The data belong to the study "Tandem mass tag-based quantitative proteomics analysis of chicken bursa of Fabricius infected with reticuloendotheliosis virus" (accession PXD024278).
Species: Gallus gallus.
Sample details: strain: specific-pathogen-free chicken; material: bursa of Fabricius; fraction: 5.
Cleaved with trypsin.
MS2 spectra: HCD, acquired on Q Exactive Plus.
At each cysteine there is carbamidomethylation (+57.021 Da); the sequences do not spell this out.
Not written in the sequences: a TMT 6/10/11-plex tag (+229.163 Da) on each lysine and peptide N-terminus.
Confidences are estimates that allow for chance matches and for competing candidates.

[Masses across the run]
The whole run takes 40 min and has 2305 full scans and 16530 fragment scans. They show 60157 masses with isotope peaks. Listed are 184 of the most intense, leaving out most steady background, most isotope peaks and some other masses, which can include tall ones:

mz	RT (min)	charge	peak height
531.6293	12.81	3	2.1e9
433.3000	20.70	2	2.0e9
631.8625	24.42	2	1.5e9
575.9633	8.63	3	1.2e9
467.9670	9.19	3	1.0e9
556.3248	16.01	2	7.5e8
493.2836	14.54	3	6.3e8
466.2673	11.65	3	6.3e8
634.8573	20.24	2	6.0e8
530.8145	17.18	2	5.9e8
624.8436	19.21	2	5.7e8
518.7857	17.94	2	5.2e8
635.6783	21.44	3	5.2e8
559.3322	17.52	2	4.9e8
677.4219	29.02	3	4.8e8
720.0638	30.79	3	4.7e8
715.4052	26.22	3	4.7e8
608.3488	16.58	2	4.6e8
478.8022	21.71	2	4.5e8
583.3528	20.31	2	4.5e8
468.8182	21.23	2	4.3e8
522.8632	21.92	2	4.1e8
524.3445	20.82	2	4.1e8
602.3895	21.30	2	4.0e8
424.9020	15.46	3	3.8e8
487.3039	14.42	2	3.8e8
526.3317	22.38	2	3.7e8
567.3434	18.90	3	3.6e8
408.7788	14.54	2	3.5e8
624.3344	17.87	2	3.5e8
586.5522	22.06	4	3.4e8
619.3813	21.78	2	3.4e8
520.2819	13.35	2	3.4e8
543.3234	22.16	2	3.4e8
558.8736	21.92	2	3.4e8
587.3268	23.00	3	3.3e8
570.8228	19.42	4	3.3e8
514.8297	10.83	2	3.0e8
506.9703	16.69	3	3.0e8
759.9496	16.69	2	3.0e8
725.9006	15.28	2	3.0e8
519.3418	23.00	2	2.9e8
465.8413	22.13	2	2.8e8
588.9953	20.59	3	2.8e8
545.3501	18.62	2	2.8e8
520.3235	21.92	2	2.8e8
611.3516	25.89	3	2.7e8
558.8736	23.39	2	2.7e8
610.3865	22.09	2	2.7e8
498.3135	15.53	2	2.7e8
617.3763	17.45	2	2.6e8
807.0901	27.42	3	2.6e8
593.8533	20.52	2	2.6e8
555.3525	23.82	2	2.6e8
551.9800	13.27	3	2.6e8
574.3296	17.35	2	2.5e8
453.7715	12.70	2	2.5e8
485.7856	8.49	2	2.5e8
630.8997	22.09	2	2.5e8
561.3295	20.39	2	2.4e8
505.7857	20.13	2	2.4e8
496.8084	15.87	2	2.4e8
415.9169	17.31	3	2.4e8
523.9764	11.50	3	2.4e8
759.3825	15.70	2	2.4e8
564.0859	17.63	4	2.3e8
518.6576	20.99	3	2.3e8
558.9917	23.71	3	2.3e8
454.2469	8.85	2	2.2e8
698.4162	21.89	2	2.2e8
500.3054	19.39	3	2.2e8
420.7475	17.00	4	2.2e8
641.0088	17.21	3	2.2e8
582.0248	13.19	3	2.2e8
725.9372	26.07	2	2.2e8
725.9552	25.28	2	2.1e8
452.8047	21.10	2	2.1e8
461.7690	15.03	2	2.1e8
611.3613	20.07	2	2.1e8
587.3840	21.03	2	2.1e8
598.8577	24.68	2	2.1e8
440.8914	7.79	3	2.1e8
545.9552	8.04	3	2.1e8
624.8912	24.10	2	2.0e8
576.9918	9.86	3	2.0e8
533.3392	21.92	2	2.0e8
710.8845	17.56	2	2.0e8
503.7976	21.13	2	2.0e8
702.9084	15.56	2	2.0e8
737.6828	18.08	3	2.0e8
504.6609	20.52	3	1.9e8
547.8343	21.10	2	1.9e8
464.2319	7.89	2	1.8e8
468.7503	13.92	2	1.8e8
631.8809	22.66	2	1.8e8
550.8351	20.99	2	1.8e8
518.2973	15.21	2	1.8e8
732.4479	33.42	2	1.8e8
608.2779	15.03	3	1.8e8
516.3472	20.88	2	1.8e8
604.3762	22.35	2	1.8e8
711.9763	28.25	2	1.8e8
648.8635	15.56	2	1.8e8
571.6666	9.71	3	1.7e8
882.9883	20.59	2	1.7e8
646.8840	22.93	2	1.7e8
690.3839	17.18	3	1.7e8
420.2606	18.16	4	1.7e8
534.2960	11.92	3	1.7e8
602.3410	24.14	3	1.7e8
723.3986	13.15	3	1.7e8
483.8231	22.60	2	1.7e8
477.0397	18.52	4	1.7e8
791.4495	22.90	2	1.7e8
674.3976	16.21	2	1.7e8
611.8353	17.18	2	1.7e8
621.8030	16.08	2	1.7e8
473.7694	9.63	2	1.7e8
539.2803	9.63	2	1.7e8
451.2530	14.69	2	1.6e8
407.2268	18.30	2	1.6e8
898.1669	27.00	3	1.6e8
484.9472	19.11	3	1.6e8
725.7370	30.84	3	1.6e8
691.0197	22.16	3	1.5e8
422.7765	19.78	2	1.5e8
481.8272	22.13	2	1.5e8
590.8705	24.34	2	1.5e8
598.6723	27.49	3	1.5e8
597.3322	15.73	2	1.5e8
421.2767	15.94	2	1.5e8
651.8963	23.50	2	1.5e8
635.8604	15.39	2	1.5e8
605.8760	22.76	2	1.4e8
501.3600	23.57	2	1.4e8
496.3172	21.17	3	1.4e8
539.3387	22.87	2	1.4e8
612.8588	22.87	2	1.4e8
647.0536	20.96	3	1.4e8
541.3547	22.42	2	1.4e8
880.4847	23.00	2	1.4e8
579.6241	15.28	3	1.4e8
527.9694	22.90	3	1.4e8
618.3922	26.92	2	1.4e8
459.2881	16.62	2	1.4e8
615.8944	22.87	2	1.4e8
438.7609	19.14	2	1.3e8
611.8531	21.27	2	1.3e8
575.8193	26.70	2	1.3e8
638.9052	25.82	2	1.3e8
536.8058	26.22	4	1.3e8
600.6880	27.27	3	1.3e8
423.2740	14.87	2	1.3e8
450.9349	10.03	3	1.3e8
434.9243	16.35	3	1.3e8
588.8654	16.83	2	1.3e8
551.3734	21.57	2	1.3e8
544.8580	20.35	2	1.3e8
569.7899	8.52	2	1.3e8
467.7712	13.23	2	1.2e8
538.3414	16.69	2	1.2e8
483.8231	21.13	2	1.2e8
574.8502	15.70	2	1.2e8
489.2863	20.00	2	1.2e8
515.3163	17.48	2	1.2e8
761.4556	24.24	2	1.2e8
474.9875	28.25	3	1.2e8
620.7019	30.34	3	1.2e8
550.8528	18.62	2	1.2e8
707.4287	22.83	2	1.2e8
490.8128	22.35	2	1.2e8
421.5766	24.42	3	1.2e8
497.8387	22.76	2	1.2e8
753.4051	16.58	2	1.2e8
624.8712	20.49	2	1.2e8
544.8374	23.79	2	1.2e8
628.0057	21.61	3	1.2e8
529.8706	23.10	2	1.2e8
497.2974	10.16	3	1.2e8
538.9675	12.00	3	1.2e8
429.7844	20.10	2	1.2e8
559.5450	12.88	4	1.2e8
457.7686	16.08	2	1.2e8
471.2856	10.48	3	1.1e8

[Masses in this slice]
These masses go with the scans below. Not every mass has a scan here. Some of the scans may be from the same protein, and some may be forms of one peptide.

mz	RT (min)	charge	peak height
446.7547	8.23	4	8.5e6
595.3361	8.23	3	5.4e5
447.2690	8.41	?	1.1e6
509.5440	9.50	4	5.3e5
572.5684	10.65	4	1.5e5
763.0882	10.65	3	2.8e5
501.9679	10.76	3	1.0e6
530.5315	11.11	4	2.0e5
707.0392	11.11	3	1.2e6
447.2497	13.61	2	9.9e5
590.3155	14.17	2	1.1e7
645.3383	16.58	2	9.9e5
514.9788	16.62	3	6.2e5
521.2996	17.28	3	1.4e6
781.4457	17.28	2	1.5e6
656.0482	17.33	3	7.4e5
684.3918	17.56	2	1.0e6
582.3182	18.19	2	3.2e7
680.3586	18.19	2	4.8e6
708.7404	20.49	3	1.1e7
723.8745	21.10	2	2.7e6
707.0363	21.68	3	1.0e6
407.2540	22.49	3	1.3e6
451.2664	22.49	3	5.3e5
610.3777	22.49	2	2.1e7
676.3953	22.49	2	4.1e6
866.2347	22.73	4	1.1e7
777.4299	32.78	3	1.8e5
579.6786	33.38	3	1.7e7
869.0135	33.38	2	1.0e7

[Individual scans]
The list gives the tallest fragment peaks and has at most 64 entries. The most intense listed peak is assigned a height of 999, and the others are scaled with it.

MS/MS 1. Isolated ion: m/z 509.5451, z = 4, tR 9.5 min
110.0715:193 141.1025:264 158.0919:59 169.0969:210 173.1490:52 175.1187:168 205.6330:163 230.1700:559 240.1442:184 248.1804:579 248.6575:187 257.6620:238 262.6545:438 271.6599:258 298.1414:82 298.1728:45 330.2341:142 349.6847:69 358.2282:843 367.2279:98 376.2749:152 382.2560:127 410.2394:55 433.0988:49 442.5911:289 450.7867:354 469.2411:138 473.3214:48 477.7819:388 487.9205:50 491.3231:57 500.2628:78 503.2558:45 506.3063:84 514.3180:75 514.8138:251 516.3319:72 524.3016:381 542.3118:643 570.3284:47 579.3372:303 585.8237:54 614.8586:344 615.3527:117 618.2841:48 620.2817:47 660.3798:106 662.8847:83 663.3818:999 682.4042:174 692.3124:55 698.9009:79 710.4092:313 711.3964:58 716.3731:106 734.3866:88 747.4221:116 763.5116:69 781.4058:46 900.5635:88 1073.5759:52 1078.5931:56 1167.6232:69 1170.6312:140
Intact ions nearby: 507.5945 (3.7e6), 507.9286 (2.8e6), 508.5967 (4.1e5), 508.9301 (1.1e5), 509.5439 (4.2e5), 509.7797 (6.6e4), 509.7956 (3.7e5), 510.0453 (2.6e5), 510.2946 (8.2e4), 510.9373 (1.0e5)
Annotation: 175.1187 (y1) | 579.3372 (y5) | 662.8847 (y12^2+) | 711.3964 (y13^2+) | 358.2282 (b2) | 542.3118 (b4) | 710.4092 (b6) | 158.0919 (y1-NH3) | 524.3016 (b4-H2O) | 330.2341 (a2) | 514.3180 (a4) | 682.4042 (a6) | 110.0715 (immonium H) | 230.1700 (whole tag) | 663.3818 (y12^2+ isotope)
Best match: GASPAPQVPPPARPHGLR with an M+1 precursor
Chance of being right: 0.50
Could also be: QPSGGRNVPGSLLNVGPR with an M+1 precursor - 0.10

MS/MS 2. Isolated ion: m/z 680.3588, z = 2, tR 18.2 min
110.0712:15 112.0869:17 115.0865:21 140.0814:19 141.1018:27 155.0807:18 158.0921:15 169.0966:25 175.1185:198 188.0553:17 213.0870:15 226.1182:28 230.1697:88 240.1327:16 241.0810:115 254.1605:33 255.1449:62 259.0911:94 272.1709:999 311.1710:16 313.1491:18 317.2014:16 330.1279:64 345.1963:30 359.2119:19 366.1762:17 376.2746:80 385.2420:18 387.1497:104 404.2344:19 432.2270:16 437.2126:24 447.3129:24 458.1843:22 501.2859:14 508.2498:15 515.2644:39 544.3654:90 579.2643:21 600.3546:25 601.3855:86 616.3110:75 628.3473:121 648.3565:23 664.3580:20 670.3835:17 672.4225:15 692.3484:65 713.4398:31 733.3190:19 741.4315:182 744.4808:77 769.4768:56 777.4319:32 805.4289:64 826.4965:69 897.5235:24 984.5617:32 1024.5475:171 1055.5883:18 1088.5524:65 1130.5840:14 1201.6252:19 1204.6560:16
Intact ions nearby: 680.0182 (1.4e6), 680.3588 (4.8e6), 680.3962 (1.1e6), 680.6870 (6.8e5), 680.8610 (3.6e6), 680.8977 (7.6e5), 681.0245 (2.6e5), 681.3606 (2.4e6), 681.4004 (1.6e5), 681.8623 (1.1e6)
Annotation: 175.1185 (y1) | 272.1709 (y2) | 345.1963 (b1) | 432.2270 (b2) | 579.2643 (b3) | 692.3484 (b4) | 805.4289 (b5) | 1088.5524 (b8) | 158.0921 (y1-NH3) | 254.1605 (y2-H2O) | 255.1449 (y2-NH3) | 515.2644 (b3-CH4SO) | 628.3473 (b4-CH4SO) | 741.4315 (b5-CH4SO) | 1024.5475 (b8-CH4SO) | 317.2014 (a1) | 404.2344 (a2) | 777.4319 (a5) | 648.3565 (prec-CH4SO^2+) | 141.1018 (PA-CO internal) | 169.0966 (PA internal) | 213.0870 (DP internal) | 112.0869 (immonium R-NH3) | 230.1697 (whole tag)
Best match: DSM[Oxidation]LIPADPR
Chance of being right: 0.99
Could also be: none close

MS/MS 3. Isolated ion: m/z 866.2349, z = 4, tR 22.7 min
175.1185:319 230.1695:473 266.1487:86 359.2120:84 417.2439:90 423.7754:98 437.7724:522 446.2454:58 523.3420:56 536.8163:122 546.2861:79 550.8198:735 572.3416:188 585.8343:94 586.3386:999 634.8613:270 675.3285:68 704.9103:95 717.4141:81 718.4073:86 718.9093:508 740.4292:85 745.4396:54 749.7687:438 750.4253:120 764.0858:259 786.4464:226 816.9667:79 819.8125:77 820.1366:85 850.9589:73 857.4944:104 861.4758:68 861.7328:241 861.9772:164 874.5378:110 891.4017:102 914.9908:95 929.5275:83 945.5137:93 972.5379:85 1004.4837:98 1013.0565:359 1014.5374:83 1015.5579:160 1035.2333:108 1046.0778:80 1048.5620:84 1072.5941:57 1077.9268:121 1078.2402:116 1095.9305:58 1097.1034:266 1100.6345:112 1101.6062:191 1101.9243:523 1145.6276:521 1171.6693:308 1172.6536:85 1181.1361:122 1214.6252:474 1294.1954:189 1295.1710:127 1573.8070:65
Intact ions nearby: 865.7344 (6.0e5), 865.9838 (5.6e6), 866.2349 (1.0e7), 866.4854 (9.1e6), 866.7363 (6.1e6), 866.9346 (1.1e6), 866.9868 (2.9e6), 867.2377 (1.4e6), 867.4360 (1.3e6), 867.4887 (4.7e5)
Annotation: 175.1185 (y1) | 417.2439 (y3) | 546.2861 (y4) | 675.3285 (y5) | 891.4017 (y7) | 1004.4837 (y8) | 1214.6252 (y10) | 786.4464 (y11^2+) | 850.9589 (y12^2+) | 914.9908 (y13^2+) | 1013.0565 (y15^2+) | 1048.5620 (y16^2+) | 1097.1034 (y17^2+) | 1145.6276 (y18^2+) | 764.0858 (y18^3+) | 1181.1361 (y19^2+) | 1294.1954 (y21^2+) | 359.2120 (b1) | 446.2454 (b2) | 874.5378 (b4) | 437.7724 (b4^2+) | 1100.6345 (b6) | 550.8198 (b6^2+) | 1171.6693 (b7) | 586.3386 (b7^2+) | 634.8613 (b8^2+) | 718.9093 (b10^2+) | 816.9667 (b12^2+) | 945.5137 (b14^2+) | 749.7687 (b15^3+) | 819.8125 (b17^3+) | 929.5275 (b20^3+) | 972.5379 (b21^3+) | 1015.5579 (b22^3+) | 861.4758 (prec-H2O^4+) | 861.7328 (prec-NH3^4+) | 266.1487 (APP internal) | 230.1695 (whole tag) | 861.9772 (prec-NH3^4+ isotope)
Best match: ESAKPEAPPAPVQEKPLLSEEEIER with an M+1 precursor
Chance of being right: 0.99
Could also be: none close

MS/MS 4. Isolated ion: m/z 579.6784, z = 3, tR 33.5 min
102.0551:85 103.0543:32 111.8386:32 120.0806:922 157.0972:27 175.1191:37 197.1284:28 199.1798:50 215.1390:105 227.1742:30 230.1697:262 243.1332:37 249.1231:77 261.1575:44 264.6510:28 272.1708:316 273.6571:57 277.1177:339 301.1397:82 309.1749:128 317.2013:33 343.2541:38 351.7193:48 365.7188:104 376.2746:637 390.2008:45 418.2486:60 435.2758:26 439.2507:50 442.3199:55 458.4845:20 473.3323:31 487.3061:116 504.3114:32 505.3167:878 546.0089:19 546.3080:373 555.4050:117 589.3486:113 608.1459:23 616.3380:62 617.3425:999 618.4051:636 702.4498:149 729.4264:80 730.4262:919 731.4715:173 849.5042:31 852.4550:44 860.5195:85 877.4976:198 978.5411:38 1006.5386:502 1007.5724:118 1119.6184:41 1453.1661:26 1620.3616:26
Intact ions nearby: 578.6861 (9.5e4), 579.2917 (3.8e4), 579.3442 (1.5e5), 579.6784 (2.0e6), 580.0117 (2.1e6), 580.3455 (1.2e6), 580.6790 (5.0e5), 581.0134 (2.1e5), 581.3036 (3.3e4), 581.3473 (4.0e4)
Annotation: 376.2746 (y1) | 505.3167 (y2) | 618.4051 (y3) | 860.5195 (y5) | 317.2013 (b1) | 418.2486 (b2) | 546.3080 (b3) | 617.3425 (b4) | 730.4262 (b5) | 877.4976 (b6) | 1006.5386 (b7) | 1119.6184 (b8) | 487.3061 (y2-H2O) | 589.3486 (a4) | 849.5042 (a6) | 978.5411 (a7) | 199.1798 (IL-CO internal) | 215.1390 (EI-CO internal) | 227.1742 (IL internal) | 243.1332 (EI internal) | 249.1231 (FE-CO internal) | 261.1575 (IF internal) | 277.1177 (FE internal) | 390.2008 (IFE internal) | 102.0551 (immonium E) | 120.0806 (immonium F) | 230.1697 (whole tag)
Best match: STQAIFEILEK
Chance of being right: 0.99
Could also be: none close

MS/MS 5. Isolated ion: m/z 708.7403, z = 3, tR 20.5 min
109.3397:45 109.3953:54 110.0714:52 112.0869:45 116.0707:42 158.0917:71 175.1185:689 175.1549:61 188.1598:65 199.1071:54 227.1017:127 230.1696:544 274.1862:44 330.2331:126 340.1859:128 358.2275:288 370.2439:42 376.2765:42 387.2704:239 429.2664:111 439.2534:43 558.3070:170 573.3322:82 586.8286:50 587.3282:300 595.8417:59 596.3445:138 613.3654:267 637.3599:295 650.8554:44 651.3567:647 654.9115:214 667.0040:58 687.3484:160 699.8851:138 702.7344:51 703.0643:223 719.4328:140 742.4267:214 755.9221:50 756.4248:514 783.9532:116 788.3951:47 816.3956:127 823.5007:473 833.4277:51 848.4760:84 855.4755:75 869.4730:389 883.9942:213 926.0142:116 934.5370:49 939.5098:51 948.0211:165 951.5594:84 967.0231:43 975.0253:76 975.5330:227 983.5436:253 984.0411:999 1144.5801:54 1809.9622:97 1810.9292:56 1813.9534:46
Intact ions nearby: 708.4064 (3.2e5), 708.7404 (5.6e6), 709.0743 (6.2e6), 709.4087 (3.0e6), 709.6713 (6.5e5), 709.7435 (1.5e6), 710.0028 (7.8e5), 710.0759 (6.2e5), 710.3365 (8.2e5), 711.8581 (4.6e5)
Annotation: 175.1185 (y1) | 274.1862 (y2) | 387.2704 (y3) | 613.3654 (y5) | 823.5007 (y7) | 951.5594 (y8) | 654.9115 (y9^2+) | 719.4328 (y10^2+) | 783.9532 (y11^2+) | 848.4760 (y12^2+) | 883.9942 (y13^2+) | 358.2275 (b1) | 429.2664 (b2) | 558.3070 (b3) | 687.3484 (b4) | 816.3956 (b5) | 587.3282 (b6^2+) | 651.3567 (b7^2+) | 699.8851 (b8^2+) | 756.4248 (b9^2+) | 869.4730 (b11^2+) | 926.0142 (b12^2+) | 158.0917 (y1-NH3) | 370.2439 (y3-NH3) | 596.3445 (y5-NH3) | 934.5370 (y8-NH3) | 330.2331 (a1) | 788.3951 (a5) | 702.7344 (prec-H2O^3+) | 703.0643 (prec-NH3^3+) | 199.1071 (PE-CO internal) | 227.1017 (PE internal) | 340.1859 (LPE internal) | 439.2534 (PELV internal) | 112.0869 (immonium R-NH3) | 230.1696 (whole tag)
Best match: QAEEEKQPLPELVR
Chance of being right: 0.99
Could also be: none close

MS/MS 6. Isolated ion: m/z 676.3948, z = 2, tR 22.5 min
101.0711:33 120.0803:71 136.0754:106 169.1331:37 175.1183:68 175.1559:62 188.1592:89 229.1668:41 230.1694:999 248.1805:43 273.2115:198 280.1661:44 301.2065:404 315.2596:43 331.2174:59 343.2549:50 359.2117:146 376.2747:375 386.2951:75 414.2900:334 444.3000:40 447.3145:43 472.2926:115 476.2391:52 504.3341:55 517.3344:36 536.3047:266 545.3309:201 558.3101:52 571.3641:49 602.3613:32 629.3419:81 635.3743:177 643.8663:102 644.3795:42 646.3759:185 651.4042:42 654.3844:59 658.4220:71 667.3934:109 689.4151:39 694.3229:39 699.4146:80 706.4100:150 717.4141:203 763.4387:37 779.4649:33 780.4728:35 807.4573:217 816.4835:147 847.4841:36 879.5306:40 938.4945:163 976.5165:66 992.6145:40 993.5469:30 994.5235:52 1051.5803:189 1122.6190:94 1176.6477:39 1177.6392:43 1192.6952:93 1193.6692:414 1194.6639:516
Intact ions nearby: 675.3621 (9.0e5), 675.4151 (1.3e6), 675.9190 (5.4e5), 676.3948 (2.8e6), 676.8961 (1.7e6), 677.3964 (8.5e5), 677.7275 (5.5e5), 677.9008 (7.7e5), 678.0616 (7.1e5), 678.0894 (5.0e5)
Annotation: 376.2747 (y1) | 536.3047 (y2) | 635.3743 (y3) | 706.4100 (y4) | 807.4573 (y5) | 938.4945 (y6) | 1051.5803 (y7) | 301.2065 (b1) | 414.2900 (b2) | 545.3309 (b3) | 646.3759 (b4) | 717.4141 (b5) | 816.4835 (b6) | 976.5165 (b7) | 273.2115 (a1) | 386.2951 (a2) | 517.3344 (a3) | 689.4151 (a5) | 667.3934 (prec-H2O^2+) | 230.1694 (whole tag)
Best match: ALMTAVCK
Chance of being right: 0.99
Could also be: none close

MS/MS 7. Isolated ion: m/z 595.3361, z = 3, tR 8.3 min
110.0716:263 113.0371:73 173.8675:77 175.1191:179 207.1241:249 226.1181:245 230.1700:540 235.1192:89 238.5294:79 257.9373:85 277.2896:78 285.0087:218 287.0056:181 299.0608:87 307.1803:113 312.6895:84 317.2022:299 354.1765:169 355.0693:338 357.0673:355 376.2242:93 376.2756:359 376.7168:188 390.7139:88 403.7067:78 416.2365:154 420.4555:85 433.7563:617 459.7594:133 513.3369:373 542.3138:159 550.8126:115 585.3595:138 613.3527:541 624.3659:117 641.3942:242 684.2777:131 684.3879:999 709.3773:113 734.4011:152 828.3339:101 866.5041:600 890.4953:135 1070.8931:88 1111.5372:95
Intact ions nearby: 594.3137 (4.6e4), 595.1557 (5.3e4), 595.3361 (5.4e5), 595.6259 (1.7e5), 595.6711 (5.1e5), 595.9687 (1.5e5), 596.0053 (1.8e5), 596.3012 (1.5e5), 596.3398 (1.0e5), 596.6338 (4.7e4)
Annotation: 376.2756 (y1) | 513.3369 (y2) | 641.3942 (y3) | 866.5041 (y5) | 433.7563 (y5^2+) | 550.8126 (y7^2+) | 734.4011 (y12^2+) | 317.2022 (b1) | 542.3138 (b4) | 613.3527 (b5) | 684.3879 (b6) | 624.3659 (y3-NH3) | 312.6895 (y3-NH3^2+) | 376.7168 (y4-NH3^2+) | 585.3595 (a5) | 207.1241 (PH-CO internal) | 226.1181 (PQ internal) | 235.1192 (PH internal) | 354.1765 (PQQ internal) | 110.0716 (immonium H) | 230.1700 (whole tag)
Best match: SPAGAAPHPQQHK
Chance of being right: 0.99
Could also be: none close

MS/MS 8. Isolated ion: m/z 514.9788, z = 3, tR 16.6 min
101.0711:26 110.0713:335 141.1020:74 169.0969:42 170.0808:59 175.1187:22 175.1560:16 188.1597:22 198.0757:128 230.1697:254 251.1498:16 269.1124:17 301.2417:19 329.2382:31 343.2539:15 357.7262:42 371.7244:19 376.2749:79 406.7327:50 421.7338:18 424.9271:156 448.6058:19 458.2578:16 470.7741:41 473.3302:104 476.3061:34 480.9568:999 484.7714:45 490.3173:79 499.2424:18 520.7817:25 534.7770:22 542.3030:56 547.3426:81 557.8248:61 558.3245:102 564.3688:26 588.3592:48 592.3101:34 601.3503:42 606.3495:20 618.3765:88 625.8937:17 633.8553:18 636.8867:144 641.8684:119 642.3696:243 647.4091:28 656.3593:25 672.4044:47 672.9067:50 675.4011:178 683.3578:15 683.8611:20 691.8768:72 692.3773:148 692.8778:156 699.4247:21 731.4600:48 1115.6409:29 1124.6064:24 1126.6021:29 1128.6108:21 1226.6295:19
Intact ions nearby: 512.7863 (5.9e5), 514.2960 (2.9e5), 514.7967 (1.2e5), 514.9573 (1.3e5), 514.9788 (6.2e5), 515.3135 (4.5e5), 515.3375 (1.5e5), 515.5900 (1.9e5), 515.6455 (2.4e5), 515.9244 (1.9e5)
Annotation: 376.2749 (y1) | 490.3173 (y2) | 618.3765 (y3) | 731.4600 (y4) | 329.2382 (b1) | 476.3061 (b2) | 547.3426 (b3) | 675.4011 (b4) | 406.7327 (b5^2+) | 601.3503 (y3-NH3) | 301.2417 (a1) | 647.4091 (a4) | 101.0711 (immonium Q) | 110.0713 (immonium H) | 230.1697 (whole tag)
Best match: VFAQHLQNK
Chance of being right: 0.99
Could also be: none close

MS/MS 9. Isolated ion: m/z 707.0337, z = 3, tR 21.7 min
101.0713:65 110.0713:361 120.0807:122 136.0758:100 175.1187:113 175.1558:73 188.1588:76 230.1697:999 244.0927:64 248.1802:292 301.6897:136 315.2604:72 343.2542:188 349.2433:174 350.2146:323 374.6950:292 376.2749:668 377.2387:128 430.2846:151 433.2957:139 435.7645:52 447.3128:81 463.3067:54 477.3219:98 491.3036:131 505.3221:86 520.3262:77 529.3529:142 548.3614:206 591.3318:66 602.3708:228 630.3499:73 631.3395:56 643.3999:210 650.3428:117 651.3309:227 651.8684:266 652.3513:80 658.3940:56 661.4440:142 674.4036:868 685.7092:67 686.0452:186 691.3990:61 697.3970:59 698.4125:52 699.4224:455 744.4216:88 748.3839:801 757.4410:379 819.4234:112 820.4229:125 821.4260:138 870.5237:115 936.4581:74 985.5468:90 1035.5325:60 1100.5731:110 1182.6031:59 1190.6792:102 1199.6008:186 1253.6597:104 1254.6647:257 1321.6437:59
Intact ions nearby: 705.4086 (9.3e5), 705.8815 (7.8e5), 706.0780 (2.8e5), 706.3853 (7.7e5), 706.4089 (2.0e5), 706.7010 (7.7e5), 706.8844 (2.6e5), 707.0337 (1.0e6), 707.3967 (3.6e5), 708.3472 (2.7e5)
Annotation: 376.2749 (y1) | 491.3036 (y2) | 651.3309 (y3) | 748.3839 (y4) | 374.6950 (y4^2+) | 819.4234 (y5) | 343.2542 (b1) | 430.2846 (b2) | 529.3529 (b3) | 643.3999 (b4) | 757.4410 (b5) | 870.5237 (b6) | 985.5468 (b7) | 1100.5731 (b8) | 315.2604 (a1) | 101.0713 (immonium Q) | 230.1697 (whole tag) | 820.4229 (y5 isotope)
Best match: ISVNNLDDQAAPCDK with an M+1 precursor
Chance of being right: 0.99
Could also be: none close

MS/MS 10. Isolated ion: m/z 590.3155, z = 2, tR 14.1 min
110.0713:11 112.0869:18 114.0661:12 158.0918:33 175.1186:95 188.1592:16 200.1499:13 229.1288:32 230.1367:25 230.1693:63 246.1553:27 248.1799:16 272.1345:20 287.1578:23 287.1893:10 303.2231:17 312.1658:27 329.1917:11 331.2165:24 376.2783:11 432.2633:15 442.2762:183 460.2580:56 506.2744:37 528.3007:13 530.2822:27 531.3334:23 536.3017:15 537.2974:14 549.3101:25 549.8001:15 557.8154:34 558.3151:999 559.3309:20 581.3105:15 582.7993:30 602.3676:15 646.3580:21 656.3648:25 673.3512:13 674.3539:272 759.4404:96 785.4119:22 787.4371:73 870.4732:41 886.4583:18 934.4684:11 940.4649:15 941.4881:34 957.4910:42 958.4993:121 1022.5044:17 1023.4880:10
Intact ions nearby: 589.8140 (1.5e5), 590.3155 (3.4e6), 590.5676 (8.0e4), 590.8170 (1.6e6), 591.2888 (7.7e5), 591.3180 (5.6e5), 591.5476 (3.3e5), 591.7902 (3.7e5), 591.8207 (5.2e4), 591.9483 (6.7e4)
Annotation: 175.1186 (y1) | 246.1553 (y2) | 506.2744 (y4) | 331.2165 (b1) | 460.2580 (b2) | 559.3309 (b3) | 674.3539 (b4) | 787.4371 (b5) | 934.4684 (b6) | 158.0918 (y1-NH3) | 229.1288 (y2-NH3) | 329.1917 (y3-CH4SO) | 442.2762 (y4-CH4SO) | 785.4119 (y7-CH4SO) | 870.4732 (b6-CH4SO) | 303.2231 (a1) | 432.2633 (a2) | 531.3334 (a3) | 646.3580 (a4) | 759.4404 (a5) | 558.3151 (prec-CH4SO^2+) | 581.3105 (prec-H2O^2+) | 112.0869 (immonium R-NH3) | 230.1693 (whole tag)
Best match: TEVDIM[Oxidation]AR
Chance of being right: 0.99
Could also be: none close

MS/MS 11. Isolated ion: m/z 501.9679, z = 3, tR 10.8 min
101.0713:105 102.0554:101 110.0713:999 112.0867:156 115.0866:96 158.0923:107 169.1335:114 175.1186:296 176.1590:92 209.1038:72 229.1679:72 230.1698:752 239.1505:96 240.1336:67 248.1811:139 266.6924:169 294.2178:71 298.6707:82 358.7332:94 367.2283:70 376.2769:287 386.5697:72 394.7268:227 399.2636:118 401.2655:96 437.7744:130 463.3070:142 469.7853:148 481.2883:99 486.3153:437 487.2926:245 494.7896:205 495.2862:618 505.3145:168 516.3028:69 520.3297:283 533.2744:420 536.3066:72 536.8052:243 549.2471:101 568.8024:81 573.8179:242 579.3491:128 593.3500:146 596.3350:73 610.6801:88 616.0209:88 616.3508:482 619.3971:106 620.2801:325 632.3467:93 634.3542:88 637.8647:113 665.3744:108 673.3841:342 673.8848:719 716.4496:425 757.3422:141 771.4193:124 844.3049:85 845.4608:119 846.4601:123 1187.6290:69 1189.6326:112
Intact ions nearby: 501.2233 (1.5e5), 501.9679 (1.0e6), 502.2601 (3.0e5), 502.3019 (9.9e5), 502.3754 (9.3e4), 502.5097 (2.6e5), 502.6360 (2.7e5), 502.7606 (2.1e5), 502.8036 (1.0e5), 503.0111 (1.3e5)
Annotation: 376.2769 (y1) | 463.3070 (y2) | 520.3297 (y3) | 619.3971 (y4) | 716.4496 (y5) | 358.7332 (y5^2+) | 486.3153 (y7^2+) | 533.2744 (b3) | 632.3467 (b4) | 394.7268 (b5^2+) | 771.4193 (b5-NH3) | 102.0554 (immonium E) | 112.0867 (immonium R-NH3) | 230.1698 (whole tag)
Best match: SSEVRPVGSK
Chance of being right: 0.99
Could also be: none close

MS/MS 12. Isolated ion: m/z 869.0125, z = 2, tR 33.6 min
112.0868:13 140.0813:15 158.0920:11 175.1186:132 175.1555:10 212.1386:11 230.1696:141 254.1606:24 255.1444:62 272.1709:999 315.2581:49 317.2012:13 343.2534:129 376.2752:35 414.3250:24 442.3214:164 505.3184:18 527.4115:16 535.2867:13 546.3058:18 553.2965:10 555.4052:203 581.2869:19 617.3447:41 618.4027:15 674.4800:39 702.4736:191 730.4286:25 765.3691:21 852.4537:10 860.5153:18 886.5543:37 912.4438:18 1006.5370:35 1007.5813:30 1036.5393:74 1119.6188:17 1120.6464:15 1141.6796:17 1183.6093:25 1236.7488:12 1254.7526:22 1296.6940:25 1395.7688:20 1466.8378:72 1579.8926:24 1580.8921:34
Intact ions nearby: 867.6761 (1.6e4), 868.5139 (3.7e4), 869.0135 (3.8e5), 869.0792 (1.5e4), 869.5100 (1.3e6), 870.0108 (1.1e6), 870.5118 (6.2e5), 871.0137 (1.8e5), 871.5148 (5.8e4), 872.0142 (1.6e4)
The same neutral mass as scan 4, at another charge and at about the same time. Recurring here: that scan's b4, b5, b7, b8, y1, y2, y3 and y5.
Annotation: 376.2752 (y1) | 505.3184 (y2) | 618.4027 (y3) | 860.5153 (y5) | 1007.5813 (y6) | 317.2012 (b1) | 546.3058 (b3) | 617.3447 (b4) | 730.4286 (b5) | 1006.5370 (b7) | 1119.6188 (b8) | 230.1696 (whole tag)
Best match: STQAIFEILEK
Chance of being right: 0.90
Could also be: none close

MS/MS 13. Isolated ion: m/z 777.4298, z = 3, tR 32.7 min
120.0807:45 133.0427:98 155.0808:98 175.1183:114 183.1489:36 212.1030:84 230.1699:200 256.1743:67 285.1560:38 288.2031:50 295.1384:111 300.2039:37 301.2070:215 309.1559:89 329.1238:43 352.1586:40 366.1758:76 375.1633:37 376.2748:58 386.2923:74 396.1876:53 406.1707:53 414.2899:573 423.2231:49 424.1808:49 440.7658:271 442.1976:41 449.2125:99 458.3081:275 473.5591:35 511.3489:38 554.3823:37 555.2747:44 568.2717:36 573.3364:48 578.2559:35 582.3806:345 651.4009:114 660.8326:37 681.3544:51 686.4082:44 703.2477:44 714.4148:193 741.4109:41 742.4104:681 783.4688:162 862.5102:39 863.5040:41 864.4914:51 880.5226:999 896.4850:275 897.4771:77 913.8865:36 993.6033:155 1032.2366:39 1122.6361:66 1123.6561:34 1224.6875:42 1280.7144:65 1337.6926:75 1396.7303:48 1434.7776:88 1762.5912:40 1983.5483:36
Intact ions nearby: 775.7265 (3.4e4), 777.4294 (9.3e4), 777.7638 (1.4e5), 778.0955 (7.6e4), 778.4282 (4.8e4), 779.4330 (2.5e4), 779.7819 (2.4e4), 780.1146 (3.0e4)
Annotation: 175.1183 (y1) | 288.2031 (y2) | 458.3081 (y4) | 573.3364 (y5) | 686.4082 (y6) | 783.4688 (y7) | 880.5226 (y8) | 440.7658 (y8^2+) | 993.6033 (y9) | 1122.6361 (y10) | 1280.7144 (y12) | 1434.7776 (y14) | 301.2070 (b1) | 414.2899 (b2) | 511.3489 (b3) | 582.3806 (b4) | 742.4104 (b5) | 896.4850 (b7) | 862.5102 (y8-H2O) | 863.5040 (y8-NH3) | 386.2923 (a2) | 554.3823 (a4) | 714.4148 (a5) | 155.0808 (PG internal) | 212.1030 (GPG internal) | 309.1559 (PGPG internal) | 366.1758 (PGPGG internal) | 423.2231 (PPLD internal) | 555.2747 (PGGTEL internal) | 133.0427 (immonium C(cam)) | 230.1699 (whole tag)
Best match: ALPACPGPGGTELPPLDAVLR
Chance of being right: 0.99
Could also be: none close

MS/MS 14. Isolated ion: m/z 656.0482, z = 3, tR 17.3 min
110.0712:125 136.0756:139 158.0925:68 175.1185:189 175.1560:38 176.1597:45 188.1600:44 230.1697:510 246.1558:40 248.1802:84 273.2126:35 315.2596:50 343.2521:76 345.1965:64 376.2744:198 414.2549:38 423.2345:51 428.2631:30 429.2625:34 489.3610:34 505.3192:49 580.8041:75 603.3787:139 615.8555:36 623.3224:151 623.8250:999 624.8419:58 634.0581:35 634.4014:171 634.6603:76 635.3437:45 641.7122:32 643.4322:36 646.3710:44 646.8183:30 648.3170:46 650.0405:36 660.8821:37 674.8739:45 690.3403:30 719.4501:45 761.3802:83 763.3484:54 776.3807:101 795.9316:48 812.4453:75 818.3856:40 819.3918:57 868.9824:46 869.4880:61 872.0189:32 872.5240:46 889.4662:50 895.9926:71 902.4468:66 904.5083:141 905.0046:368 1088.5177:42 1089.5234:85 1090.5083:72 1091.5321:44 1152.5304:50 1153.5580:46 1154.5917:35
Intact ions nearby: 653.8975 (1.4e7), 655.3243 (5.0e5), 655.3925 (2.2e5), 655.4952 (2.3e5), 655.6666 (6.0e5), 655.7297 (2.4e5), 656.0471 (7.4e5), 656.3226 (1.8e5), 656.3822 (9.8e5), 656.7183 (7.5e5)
Annotation: 376.2744 (y1) | 505.3192 (y2) | 719.4501 (y4) | 603.3787 (y6^2+) | 660.8821 (y7^2+) | 812.4453 (y10^2+) | 343.2521 (b1) | 646.3710 (b4) | 761.3802 (b5) | 674.8739 (b8^2+) | 795.9316 (b10^2+) | 315.2596 (a1) | 650.0405 (prec-H2O^3+) | 230.1697 (whole tag)
Best match: LSSEDKETIEK
Chance of being right: 0.99
Could also be: none close

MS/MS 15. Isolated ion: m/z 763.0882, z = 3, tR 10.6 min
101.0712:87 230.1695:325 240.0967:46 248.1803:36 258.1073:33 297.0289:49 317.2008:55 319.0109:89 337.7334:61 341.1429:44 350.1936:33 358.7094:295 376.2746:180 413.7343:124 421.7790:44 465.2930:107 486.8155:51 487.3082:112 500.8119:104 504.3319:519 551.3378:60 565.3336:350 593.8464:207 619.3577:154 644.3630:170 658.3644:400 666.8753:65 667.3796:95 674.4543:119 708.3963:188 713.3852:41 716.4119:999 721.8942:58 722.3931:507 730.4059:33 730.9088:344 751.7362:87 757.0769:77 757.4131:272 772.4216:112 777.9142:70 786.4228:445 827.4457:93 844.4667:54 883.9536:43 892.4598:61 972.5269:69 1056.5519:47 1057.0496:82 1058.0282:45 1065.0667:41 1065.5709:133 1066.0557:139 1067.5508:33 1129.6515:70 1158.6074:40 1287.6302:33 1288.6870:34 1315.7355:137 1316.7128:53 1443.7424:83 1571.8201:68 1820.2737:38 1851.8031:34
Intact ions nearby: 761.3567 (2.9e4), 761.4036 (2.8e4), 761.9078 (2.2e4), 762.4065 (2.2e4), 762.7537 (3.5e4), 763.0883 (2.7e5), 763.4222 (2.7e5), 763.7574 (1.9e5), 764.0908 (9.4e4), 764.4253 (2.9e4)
Annotation: 376.2746 (y1) | 504.3319 (y2) | 619.3577 (y3) | 716.4119 (y4) | 358.7094 (y4^2+) | 844.4667 (y5) | 972.5269 (y6) | 1287.6302 (y9) | 317.2008 (b1) | 674.4543 (b2) | 337.7334 (b2^2+) | 421.7790 (b4^2+) | 465.2930 (b5^2+) | 500.8119 (b6^2+) | 1129.6515 (b7) | 565.3336 (b7^2+) | 593.8464 (b8^2+) | 1315.7355 (b9) | 658.3644 (b9^2+) | 722.3931 (b10^2+) | 1571.8201 (b11) | 786.4228 (b11^2+) | 892.4598 (b13^2+) | 487.3082 (y2-NH3) | 350.1936 (y4-NH3^2+) | 827.4457 (y5-NH3) | 413.7343 (y5-H2O^2+) | 713.3852 (b10-H2O^2+) | 777.9142 (b11-NH3^2+) | 883.9536 (b13-NH3^2+) | 757.0769 (prec-H2O^3+) | 757.4131 (prec-NH3^3+) | 240.0967 (EQ-H2O internal) | 258.1073 (EQ internal) | 341.1429 (QPD internal) | 101.0712 (immonium Q) | 230.1695 (whole tag)
Best match: SKPASAEGEQQPDQK
Chance of being right: 0.99
Could also be: none close

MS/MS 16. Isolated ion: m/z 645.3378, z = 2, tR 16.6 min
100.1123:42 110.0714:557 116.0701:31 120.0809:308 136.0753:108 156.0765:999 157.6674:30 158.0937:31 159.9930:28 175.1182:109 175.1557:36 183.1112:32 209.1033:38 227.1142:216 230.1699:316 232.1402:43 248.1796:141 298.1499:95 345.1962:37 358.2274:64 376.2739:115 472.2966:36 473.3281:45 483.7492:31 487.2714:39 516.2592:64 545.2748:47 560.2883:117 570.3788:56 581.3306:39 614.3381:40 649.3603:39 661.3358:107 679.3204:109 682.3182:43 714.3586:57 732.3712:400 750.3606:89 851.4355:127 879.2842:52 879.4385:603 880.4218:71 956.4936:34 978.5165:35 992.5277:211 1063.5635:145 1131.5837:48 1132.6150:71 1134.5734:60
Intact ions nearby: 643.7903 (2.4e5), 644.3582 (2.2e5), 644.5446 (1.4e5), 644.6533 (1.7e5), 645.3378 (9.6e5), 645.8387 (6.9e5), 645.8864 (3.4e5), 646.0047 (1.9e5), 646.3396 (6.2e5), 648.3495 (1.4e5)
Annotation: 156.0765 (y1) | 227.1142 (y2) | 298.1499 (y3) | 358.2274 (b1) | 560.2883 (b3) | 661.3358 (b4) | 732.3712 (b5) | 879.4385 (b6) | 992.5277 (b7) | 1063.5635 (b8) | 209.1033 (y2-H2O) | 714.3586 (b5-H2O) | 110.0714 (immonium H) | 120.0809 (immonium F) | 230.1699 (whole tag)
Best match: QSDTAFIAAH
Chance of being right: 0.99
Could also be: none close

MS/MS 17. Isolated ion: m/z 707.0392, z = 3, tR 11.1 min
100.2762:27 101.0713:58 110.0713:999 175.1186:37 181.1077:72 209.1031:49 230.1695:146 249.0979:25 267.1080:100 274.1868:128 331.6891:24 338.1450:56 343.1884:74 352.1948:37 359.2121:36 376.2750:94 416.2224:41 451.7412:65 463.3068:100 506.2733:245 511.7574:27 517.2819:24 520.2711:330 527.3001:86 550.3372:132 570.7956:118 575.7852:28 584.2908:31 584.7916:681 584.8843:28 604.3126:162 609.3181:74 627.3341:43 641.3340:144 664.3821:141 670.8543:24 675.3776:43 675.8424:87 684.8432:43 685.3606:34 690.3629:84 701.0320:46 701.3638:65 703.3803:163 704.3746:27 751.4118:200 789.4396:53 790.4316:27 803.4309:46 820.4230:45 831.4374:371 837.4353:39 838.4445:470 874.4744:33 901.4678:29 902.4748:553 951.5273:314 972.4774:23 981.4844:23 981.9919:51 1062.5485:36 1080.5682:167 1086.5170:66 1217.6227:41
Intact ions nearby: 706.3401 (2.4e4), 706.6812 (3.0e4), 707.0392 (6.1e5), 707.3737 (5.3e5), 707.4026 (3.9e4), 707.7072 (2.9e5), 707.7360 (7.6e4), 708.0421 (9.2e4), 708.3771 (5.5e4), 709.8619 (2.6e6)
Annotation: 376.2750 (y1) | 463.3068 (y2) | 550.3372 (y3) | 664.3821 (y4) | 751.4118 (y5) | 838.4445 (y6) | 951.5273 (y7) | 1080.5682 (y8) | 1217.6227 (y9) | 609.3181 (y9^2+) | 359.2121 (b1) | 517.2819 (b3) | 604.3126 (b4) | 703.3803 (b5) | 831.4374 (b6) | 902.4748 (b7) | 520.2711 (b8^2+) | 584.7916 (b9^2+) | 641.3340 (b10^2+) | 684.8432 (b11^2+) | 511.7574 (b8-NH3^2+) | 575.7852 (b9-H2O^2+) | 675.8424 (b11-H2O^2+) | 701.0320 (prec-H2O^3+) | 701.3638 (prec-NH3^3+) | 181.1077 (AH-CO internal) | 209.1031 (AH internal) | 249.0979 (HE-H2O internal) | 267.1080 (HE internal) | 338.1450 (AHE internal) | 101.0713 (immonium Q) | 110.0713 (immonium H) | 230.1695 (whole tag)
Best match: ETGSVQAHEISSNSSK
Chance of being right: 0.99
Could also be: none close

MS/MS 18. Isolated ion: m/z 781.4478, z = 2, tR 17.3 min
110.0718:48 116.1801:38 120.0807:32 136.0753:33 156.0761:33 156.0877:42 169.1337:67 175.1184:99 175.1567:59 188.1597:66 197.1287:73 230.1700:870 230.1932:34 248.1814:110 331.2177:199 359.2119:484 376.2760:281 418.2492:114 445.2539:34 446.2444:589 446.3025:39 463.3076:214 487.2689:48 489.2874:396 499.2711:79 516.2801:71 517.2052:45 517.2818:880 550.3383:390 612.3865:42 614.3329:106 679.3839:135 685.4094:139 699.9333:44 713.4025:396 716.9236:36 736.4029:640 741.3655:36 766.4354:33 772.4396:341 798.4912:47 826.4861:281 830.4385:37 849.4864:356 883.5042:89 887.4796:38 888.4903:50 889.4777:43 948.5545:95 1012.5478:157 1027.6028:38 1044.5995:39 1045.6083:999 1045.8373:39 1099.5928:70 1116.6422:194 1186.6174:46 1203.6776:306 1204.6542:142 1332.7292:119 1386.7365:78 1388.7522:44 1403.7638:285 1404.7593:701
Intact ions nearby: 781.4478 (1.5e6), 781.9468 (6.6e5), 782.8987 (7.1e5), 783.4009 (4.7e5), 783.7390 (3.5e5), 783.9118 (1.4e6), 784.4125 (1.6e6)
Annotation: 376.2760 (y1) | 463.3076 (y2) | 550.3383 (y3) | 679.3839 (y4) | 736.4029 (y5) | 849.4864 (y6) | 948.5545 (y7) | 1045.6083 (y8) | 1116.6422 (y9) | 1203.6776 (y10) | 359.2119 (b1) | 446.2444 (b2) | 517.2818 (b3) | 614.3329 (b4) | 713.4025 (b5) | 826.4861 (b6) | 883.5042 (b7) | 1012.5478 (b8) | 1186.6174 (b10) | 1027.6028 (y8-H2O) | 499.2711 (b3-H2O) | 331.2177 (a1) | 418.2492 (a2) | 489.2874 (a3) | 685.4094 (a5) | 798.4912 (a6) | 772.4396 (prec-H2O^2+) | 169.1337 (PV-CO internal) | 197.1287 (PV internal) | 230.1700 (whole tag)
Best match: ESAPVLGESSK
Chance of being right: 0.99
Could also be: none close

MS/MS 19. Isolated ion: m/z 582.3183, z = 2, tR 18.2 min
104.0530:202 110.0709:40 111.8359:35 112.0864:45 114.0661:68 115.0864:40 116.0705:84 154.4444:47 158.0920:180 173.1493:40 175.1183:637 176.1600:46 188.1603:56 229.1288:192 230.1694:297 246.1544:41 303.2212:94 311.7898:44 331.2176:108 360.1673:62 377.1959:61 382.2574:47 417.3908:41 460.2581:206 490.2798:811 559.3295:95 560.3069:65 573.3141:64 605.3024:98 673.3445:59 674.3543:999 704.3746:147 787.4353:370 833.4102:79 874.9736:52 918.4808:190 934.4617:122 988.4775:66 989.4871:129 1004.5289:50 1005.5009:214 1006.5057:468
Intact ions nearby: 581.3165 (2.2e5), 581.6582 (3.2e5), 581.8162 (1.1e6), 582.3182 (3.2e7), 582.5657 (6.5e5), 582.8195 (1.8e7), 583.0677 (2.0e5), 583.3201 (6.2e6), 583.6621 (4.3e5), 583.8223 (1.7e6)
Relative to scan 10, the neutral mass is about 15.99 Da lighter. The peaks in common include that scan's b1, b2, b3, b4, b5, y1 and y2. Moved by the same mass: that scan's b6 to 918.4808, y4 to 490.2798.
Annotation: 175.1183 (y1) | 246.1544 (y2) | 377.1959 (y3) | 490.2798 (y4) | 605.3024 (y5) | 704.3746 (y6) | 833.4102 (y7) | 331.2176 (b1) | 460.2581 (b2) | 559.3295 (b3) | 674.3543 (b4) | 787.4353 (b5) | 918.4808 (b6) | 158.0920 (y1-NH3) | 229.1288 (y2-NH3) | 360.1673 (y3-NH3) | 303.2212 (a1) | 573.3141 (prec-H2O^2+) | 104.0530 (immonium M) | 112.0864 (immonium R-NH3) | 230.1694 (whole tag)
Best match: TEVDIMAR
Chance of being right: 0.99
Could also be: none close

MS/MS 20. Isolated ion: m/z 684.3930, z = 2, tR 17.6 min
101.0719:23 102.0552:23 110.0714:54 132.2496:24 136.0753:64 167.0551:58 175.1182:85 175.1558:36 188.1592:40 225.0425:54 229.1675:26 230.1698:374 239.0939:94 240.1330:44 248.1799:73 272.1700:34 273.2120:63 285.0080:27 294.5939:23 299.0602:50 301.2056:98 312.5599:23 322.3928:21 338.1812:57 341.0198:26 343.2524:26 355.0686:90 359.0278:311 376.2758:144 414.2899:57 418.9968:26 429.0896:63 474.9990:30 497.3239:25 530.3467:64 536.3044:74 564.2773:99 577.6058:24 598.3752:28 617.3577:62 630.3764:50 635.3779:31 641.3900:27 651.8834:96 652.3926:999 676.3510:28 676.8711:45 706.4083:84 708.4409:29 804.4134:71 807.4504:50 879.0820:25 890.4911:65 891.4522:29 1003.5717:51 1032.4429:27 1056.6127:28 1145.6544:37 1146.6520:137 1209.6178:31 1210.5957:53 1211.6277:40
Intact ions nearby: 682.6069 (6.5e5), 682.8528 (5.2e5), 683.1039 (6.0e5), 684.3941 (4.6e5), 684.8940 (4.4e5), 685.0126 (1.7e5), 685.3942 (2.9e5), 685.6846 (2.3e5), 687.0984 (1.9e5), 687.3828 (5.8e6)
Compared with scan 6, the neutral mass is about 16.00 Da heavier. Recurring here: that scan's b1, b2, y1, y2, y3, y4 and y5.
Annotation: 376.2758 (y1) | 536.3044 (y2) | 635.3779 (y3) | 706.4083 (y4) | 807.4504 (y5) | 301.2056 (b1) | 414.2899 (b2) | 617.3577 (y3-H2O) | 890.4911 (y6-CH4SO) | 1003.5717 (y7-CH4SO) | 497.3239 (b3-CH4SO) | 598.3752 (b4-CH4SO) | 273.2120 (a1) | 652.3926 (prec-CH4SO^2+) | 230.1698 (whole tag)
Best match: ALM[Oxidation]TAVCK
Chance of being right: 0.90
Could also be: none close

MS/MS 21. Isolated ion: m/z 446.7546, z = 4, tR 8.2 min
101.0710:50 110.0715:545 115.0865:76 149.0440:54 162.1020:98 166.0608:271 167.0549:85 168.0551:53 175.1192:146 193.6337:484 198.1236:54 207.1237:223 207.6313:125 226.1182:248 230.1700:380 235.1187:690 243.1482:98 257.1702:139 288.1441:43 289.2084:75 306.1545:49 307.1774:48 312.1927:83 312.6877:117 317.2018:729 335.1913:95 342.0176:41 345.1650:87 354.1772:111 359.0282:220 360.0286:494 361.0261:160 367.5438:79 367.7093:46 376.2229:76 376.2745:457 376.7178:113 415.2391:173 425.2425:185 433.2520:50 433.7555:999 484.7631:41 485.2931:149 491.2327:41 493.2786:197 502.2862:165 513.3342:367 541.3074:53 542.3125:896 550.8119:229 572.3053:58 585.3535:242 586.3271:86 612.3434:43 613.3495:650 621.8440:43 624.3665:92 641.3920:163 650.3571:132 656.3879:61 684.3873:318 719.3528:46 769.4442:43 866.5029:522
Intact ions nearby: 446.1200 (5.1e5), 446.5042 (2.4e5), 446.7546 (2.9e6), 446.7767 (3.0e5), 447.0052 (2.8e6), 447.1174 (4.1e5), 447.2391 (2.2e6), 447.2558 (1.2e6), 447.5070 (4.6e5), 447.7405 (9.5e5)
The same neutral mass as scan 7, at another charge and at about the same time. Recurring here: that scan's b5, b6, y1, y2, y3, y5, y5^2+ and y7^2+.
Annotation: 376.2745 (y1) | 513.3342 (y2) | 257.1702 (y2^2+) | 641.3920 (y3) | 769.4442 (y4) | 866.5029 (y5) | 433.7555 (y5^2+) | 502.2862 (y6^2+) | 335.1913 (y6^3+) | 550.8119 (y7^2+) | 367.5438 (y7^3+) | 586.3271 (y8^2+) | 621.8440 (y9^2+) | 650.3571 (y10^2+) | 317.2018 (b1) | 485.2931 (b3) | 542.3125 (b4) | 613.3495 (b5) | 684.3873 (b6) | 572.3053 (b10^2+) | 624.3665 (y3-NH3) | 312.6877 (y3-NH3^2+) | 376.7178 (y4-NH3^2+) | 425.2425 (y5-NH3^2+) | 289.2084 (a1) | 585.3535 (a5) | 656.3879 (a6) | 198.1236 (PQ-CO internal) | 207.1237 (PH-CO internal) | 226.1182 (PQ internal) | 235.1187 (PH internal) | 306.1545 (APH internal) | 354.1772 (PQQ internal) | 491.2327 (HPQQ internal) | 101.0710 (immonium Q) | 110.0715 (immonium H) | 230.1700 (whole tag)
Best match: SPAGAAPHPQQHK
Chance of being right: 0.99
Could also be: none close

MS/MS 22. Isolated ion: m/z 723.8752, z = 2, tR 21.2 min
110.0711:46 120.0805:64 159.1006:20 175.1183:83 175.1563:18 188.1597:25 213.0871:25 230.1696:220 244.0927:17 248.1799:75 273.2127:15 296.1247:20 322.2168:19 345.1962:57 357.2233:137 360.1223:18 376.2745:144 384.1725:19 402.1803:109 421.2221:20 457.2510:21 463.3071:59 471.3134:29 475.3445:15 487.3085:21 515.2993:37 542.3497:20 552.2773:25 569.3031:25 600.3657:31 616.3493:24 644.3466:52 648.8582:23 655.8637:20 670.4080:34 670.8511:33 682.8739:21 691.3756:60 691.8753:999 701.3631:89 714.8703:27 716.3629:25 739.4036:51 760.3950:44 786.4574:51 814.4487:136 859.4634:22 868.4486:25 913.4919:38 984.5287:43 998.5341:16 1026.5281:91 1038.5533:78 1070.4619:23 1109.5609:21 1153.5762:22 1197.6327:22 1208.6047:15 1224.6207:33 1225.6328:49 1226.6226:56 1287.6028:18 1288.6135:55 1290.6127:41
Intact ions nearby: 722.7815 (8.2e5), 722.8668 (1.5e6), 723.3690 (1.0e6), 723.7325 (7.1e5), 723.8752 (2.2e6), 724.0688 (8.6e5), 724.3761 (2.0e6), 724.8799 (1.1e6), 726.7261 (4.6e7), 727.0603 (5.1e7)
Annotation: 175.1183 (y1) | 421.2221 (y3) | 345.1962 (b1) | 515.2993 (b3) | 644.3466 (b4) | 701.3631 (b5) | 814.4487 (b6) | 1026.5281 (b8) | 357.2233 (y3-CH4SO) | 569.3031 (y5-CH4SO) | 739.4036 (y7-CH4SO) | 868.4486 (y8-CH4SO) | 1038.5533 (y10-CH4SO) | 1109.5609 (b9-CH4SO) | 487.3085 (a3) | 616.3493 (a4) | 786.4574 (a6) | 998.5341 (a8) | 691.8753 (prec-CH4SO^2+) | 714.8703 (prec-H2O^2+) | 230.1696 (whole tag)
Best match: DGLEGLPDM[Oxidation]VR
Chance of being right: 0.99
Could also be: none close
Likely also present: LQAQQDAVNIVCHSK, 3+, precursor 723.73. Ions: 376.2745 (y1) | 463.3071 (y2) | 471.3134 (b2) | 542.3497 (b3) | 600.3657 (y3) | 670.4080 (b4) | 760.3950 (y4) | 859.4634 (y5) | 913.4919 (b6) | 984.5287 (b7) | 1197.6327 (b9)

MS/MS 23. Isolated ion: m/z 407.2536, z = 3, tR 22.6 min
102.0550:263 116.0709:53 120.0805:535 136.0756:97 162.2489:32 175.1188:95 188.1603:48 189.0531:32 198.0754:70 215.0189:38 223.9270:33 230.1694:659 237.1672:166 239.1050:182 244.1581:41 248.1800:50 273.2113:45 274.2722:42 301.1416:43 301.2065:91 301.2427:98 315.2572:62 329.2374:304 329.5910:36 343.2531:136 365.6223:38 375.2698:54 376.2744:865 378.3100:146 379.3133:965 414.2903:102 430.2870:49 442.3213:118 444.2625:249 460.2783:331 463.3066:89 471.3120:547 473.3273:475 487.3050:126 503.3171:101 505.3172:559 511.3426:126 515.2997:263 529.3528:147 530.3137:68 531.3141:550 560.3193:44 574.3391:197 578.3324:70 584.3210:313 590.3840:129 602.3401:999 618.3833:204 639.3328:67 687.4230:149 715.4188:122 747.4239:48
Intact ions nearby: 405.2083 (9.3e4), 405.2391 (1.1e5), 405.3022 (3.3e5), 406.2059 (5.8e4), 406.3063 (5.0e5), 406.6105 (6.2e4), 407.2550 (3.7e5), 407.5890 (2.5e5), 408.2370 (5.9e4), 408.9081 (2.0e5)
Annotation: 376.2744 (y1) | 473.3273 (y2) | 237.1672 (y2^2+) | 460.2783 (y6^2+) | 301.2065 (b1) | 414.2903 (b2) | 471.3120 (b3) | 618.3833 (b4) | 747.4239 (b5) | 273.2113 (a1) | 590.3840 (a4) | 102.0550 (immonium E) | 120.0805 (immonium F) | 230.1694 (whole tag)
Best match: ALGFEPK
Chance of being right: 0.98
Could also be: none close

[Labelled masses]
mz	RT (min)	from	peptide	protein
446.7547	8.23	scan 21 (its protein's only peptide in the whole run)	SPAGAAPHPQQHK	MPLKIP (rests on one peptide)
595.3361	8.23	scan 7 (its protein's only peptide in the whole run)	SPAGAAPHPQQHK	MPLKIP (rests on one peptide)
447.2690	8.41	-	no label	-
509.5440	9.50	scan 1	GASPAPQVPPPARPHGLR with an M+1 precursor (only a guess)	-
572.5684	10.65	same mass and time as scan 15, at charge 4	SKPASAEGEQQPDQK	USP5
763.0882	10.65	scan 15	SKPASAEGEQQPDQK	USP5
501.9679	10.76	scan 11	SSEVRPVGSK	PITRM1
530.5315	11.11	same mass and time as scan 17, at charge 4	ETGSVQAHEISSNSSK	SETD2
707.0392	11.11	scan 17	ETGSVQAHEISSNSSK	SETD2
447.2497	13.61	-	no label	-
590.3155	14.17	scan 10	TEVDIM[Oxidation]AR	AIRC
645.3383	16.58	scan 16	QSDTAFIAAH	AIRC
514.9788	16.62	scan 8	VFAQHLQNK	PITRM1
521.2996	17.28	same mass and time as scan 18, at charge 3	ESAPVLGESSK	USP19
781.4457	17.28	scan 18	ESAPVLGESSK	USP19
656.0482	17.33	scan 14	LSSEDKETIEK	HSPA5
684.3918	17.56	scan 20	ALM[Oxidation]TAVCK	EIF4G3
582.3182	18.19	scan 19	TEVDIMAR	AIRC
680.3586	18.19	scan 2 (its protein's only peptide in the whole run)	DSM[Oxidation]LIPADPR	Junctional adhesion molecule A (A0A8V1AKK7) (rests on one peptide)
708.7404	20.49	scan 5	QAEEEKQPLPELVR	USP5
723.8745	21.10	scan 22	DGLEGLPDM[Oxidation]VR	USP5
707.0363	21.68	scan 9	ISVNNLDDQAAPCDK with an M+1 precursor	SETD2
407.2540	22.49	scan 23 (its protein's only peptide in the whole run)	ALGFEPK	CETN2 (rests on one peptide)
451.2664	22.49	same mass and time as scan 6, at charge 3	ALMTAVCK	EIF4G3
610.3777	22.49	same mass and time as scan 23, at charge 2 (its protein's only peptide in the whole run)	ALGFEPK	CETN2 (rests on one peptide)
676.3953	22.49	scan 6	ALMTAVCK	EIF4G3
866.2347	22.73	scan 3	ESAKPEAPPAPVQEKPLLSEEEIER with an M+1 precursor	EIF4G3
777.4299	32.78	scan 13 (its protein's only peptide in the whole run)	ALPACPGPGGTELPPLDAVLR	CTC1 (rests on one peptide)
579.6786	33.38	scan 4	STQAIFEILEK	AIRC
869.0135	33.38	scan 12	STQAIFEILEK	AIRC

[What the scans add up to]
- Scans 3, 6 and 20: 2 peptides of Eukaryotic translation initiation factor 4 gamma 3 (EIF4G3, A0A8V0ZAW7). These scans cover residues 1366-1390 and 1631-1638 of its 1751 residues.
- Scans 4, 10, 12, 16 and 19: 3 peptides of Multifunctional protein ADE2 (AIRC, P38024). These scans cover residues 82-91 and 161-179 of its 426 residues.
- Scans 5, 15 and 22: 3 peptides of Ubiquitin carboxyl-terminal hydrolase (USP5, A0A8V0ZUX9). These scans cover residues 133-143, 389-403 and 508-521 of its 855 residues.
- Scans 8 and 11: 2 peptides of Presequence protease, mitochondrial (PITRM1, A0A8V0XRX1). These scans cover residues 213-221 and 818-827 of its 1033 residues.
- Scans 9 and 17: 2 peptides of [histone H3]-lysine(36) N-trimethyltransferase (SETD2, A0A8V1ABI1). These scans cover residues 846-860 and 1442-1457 of its 2634 residues.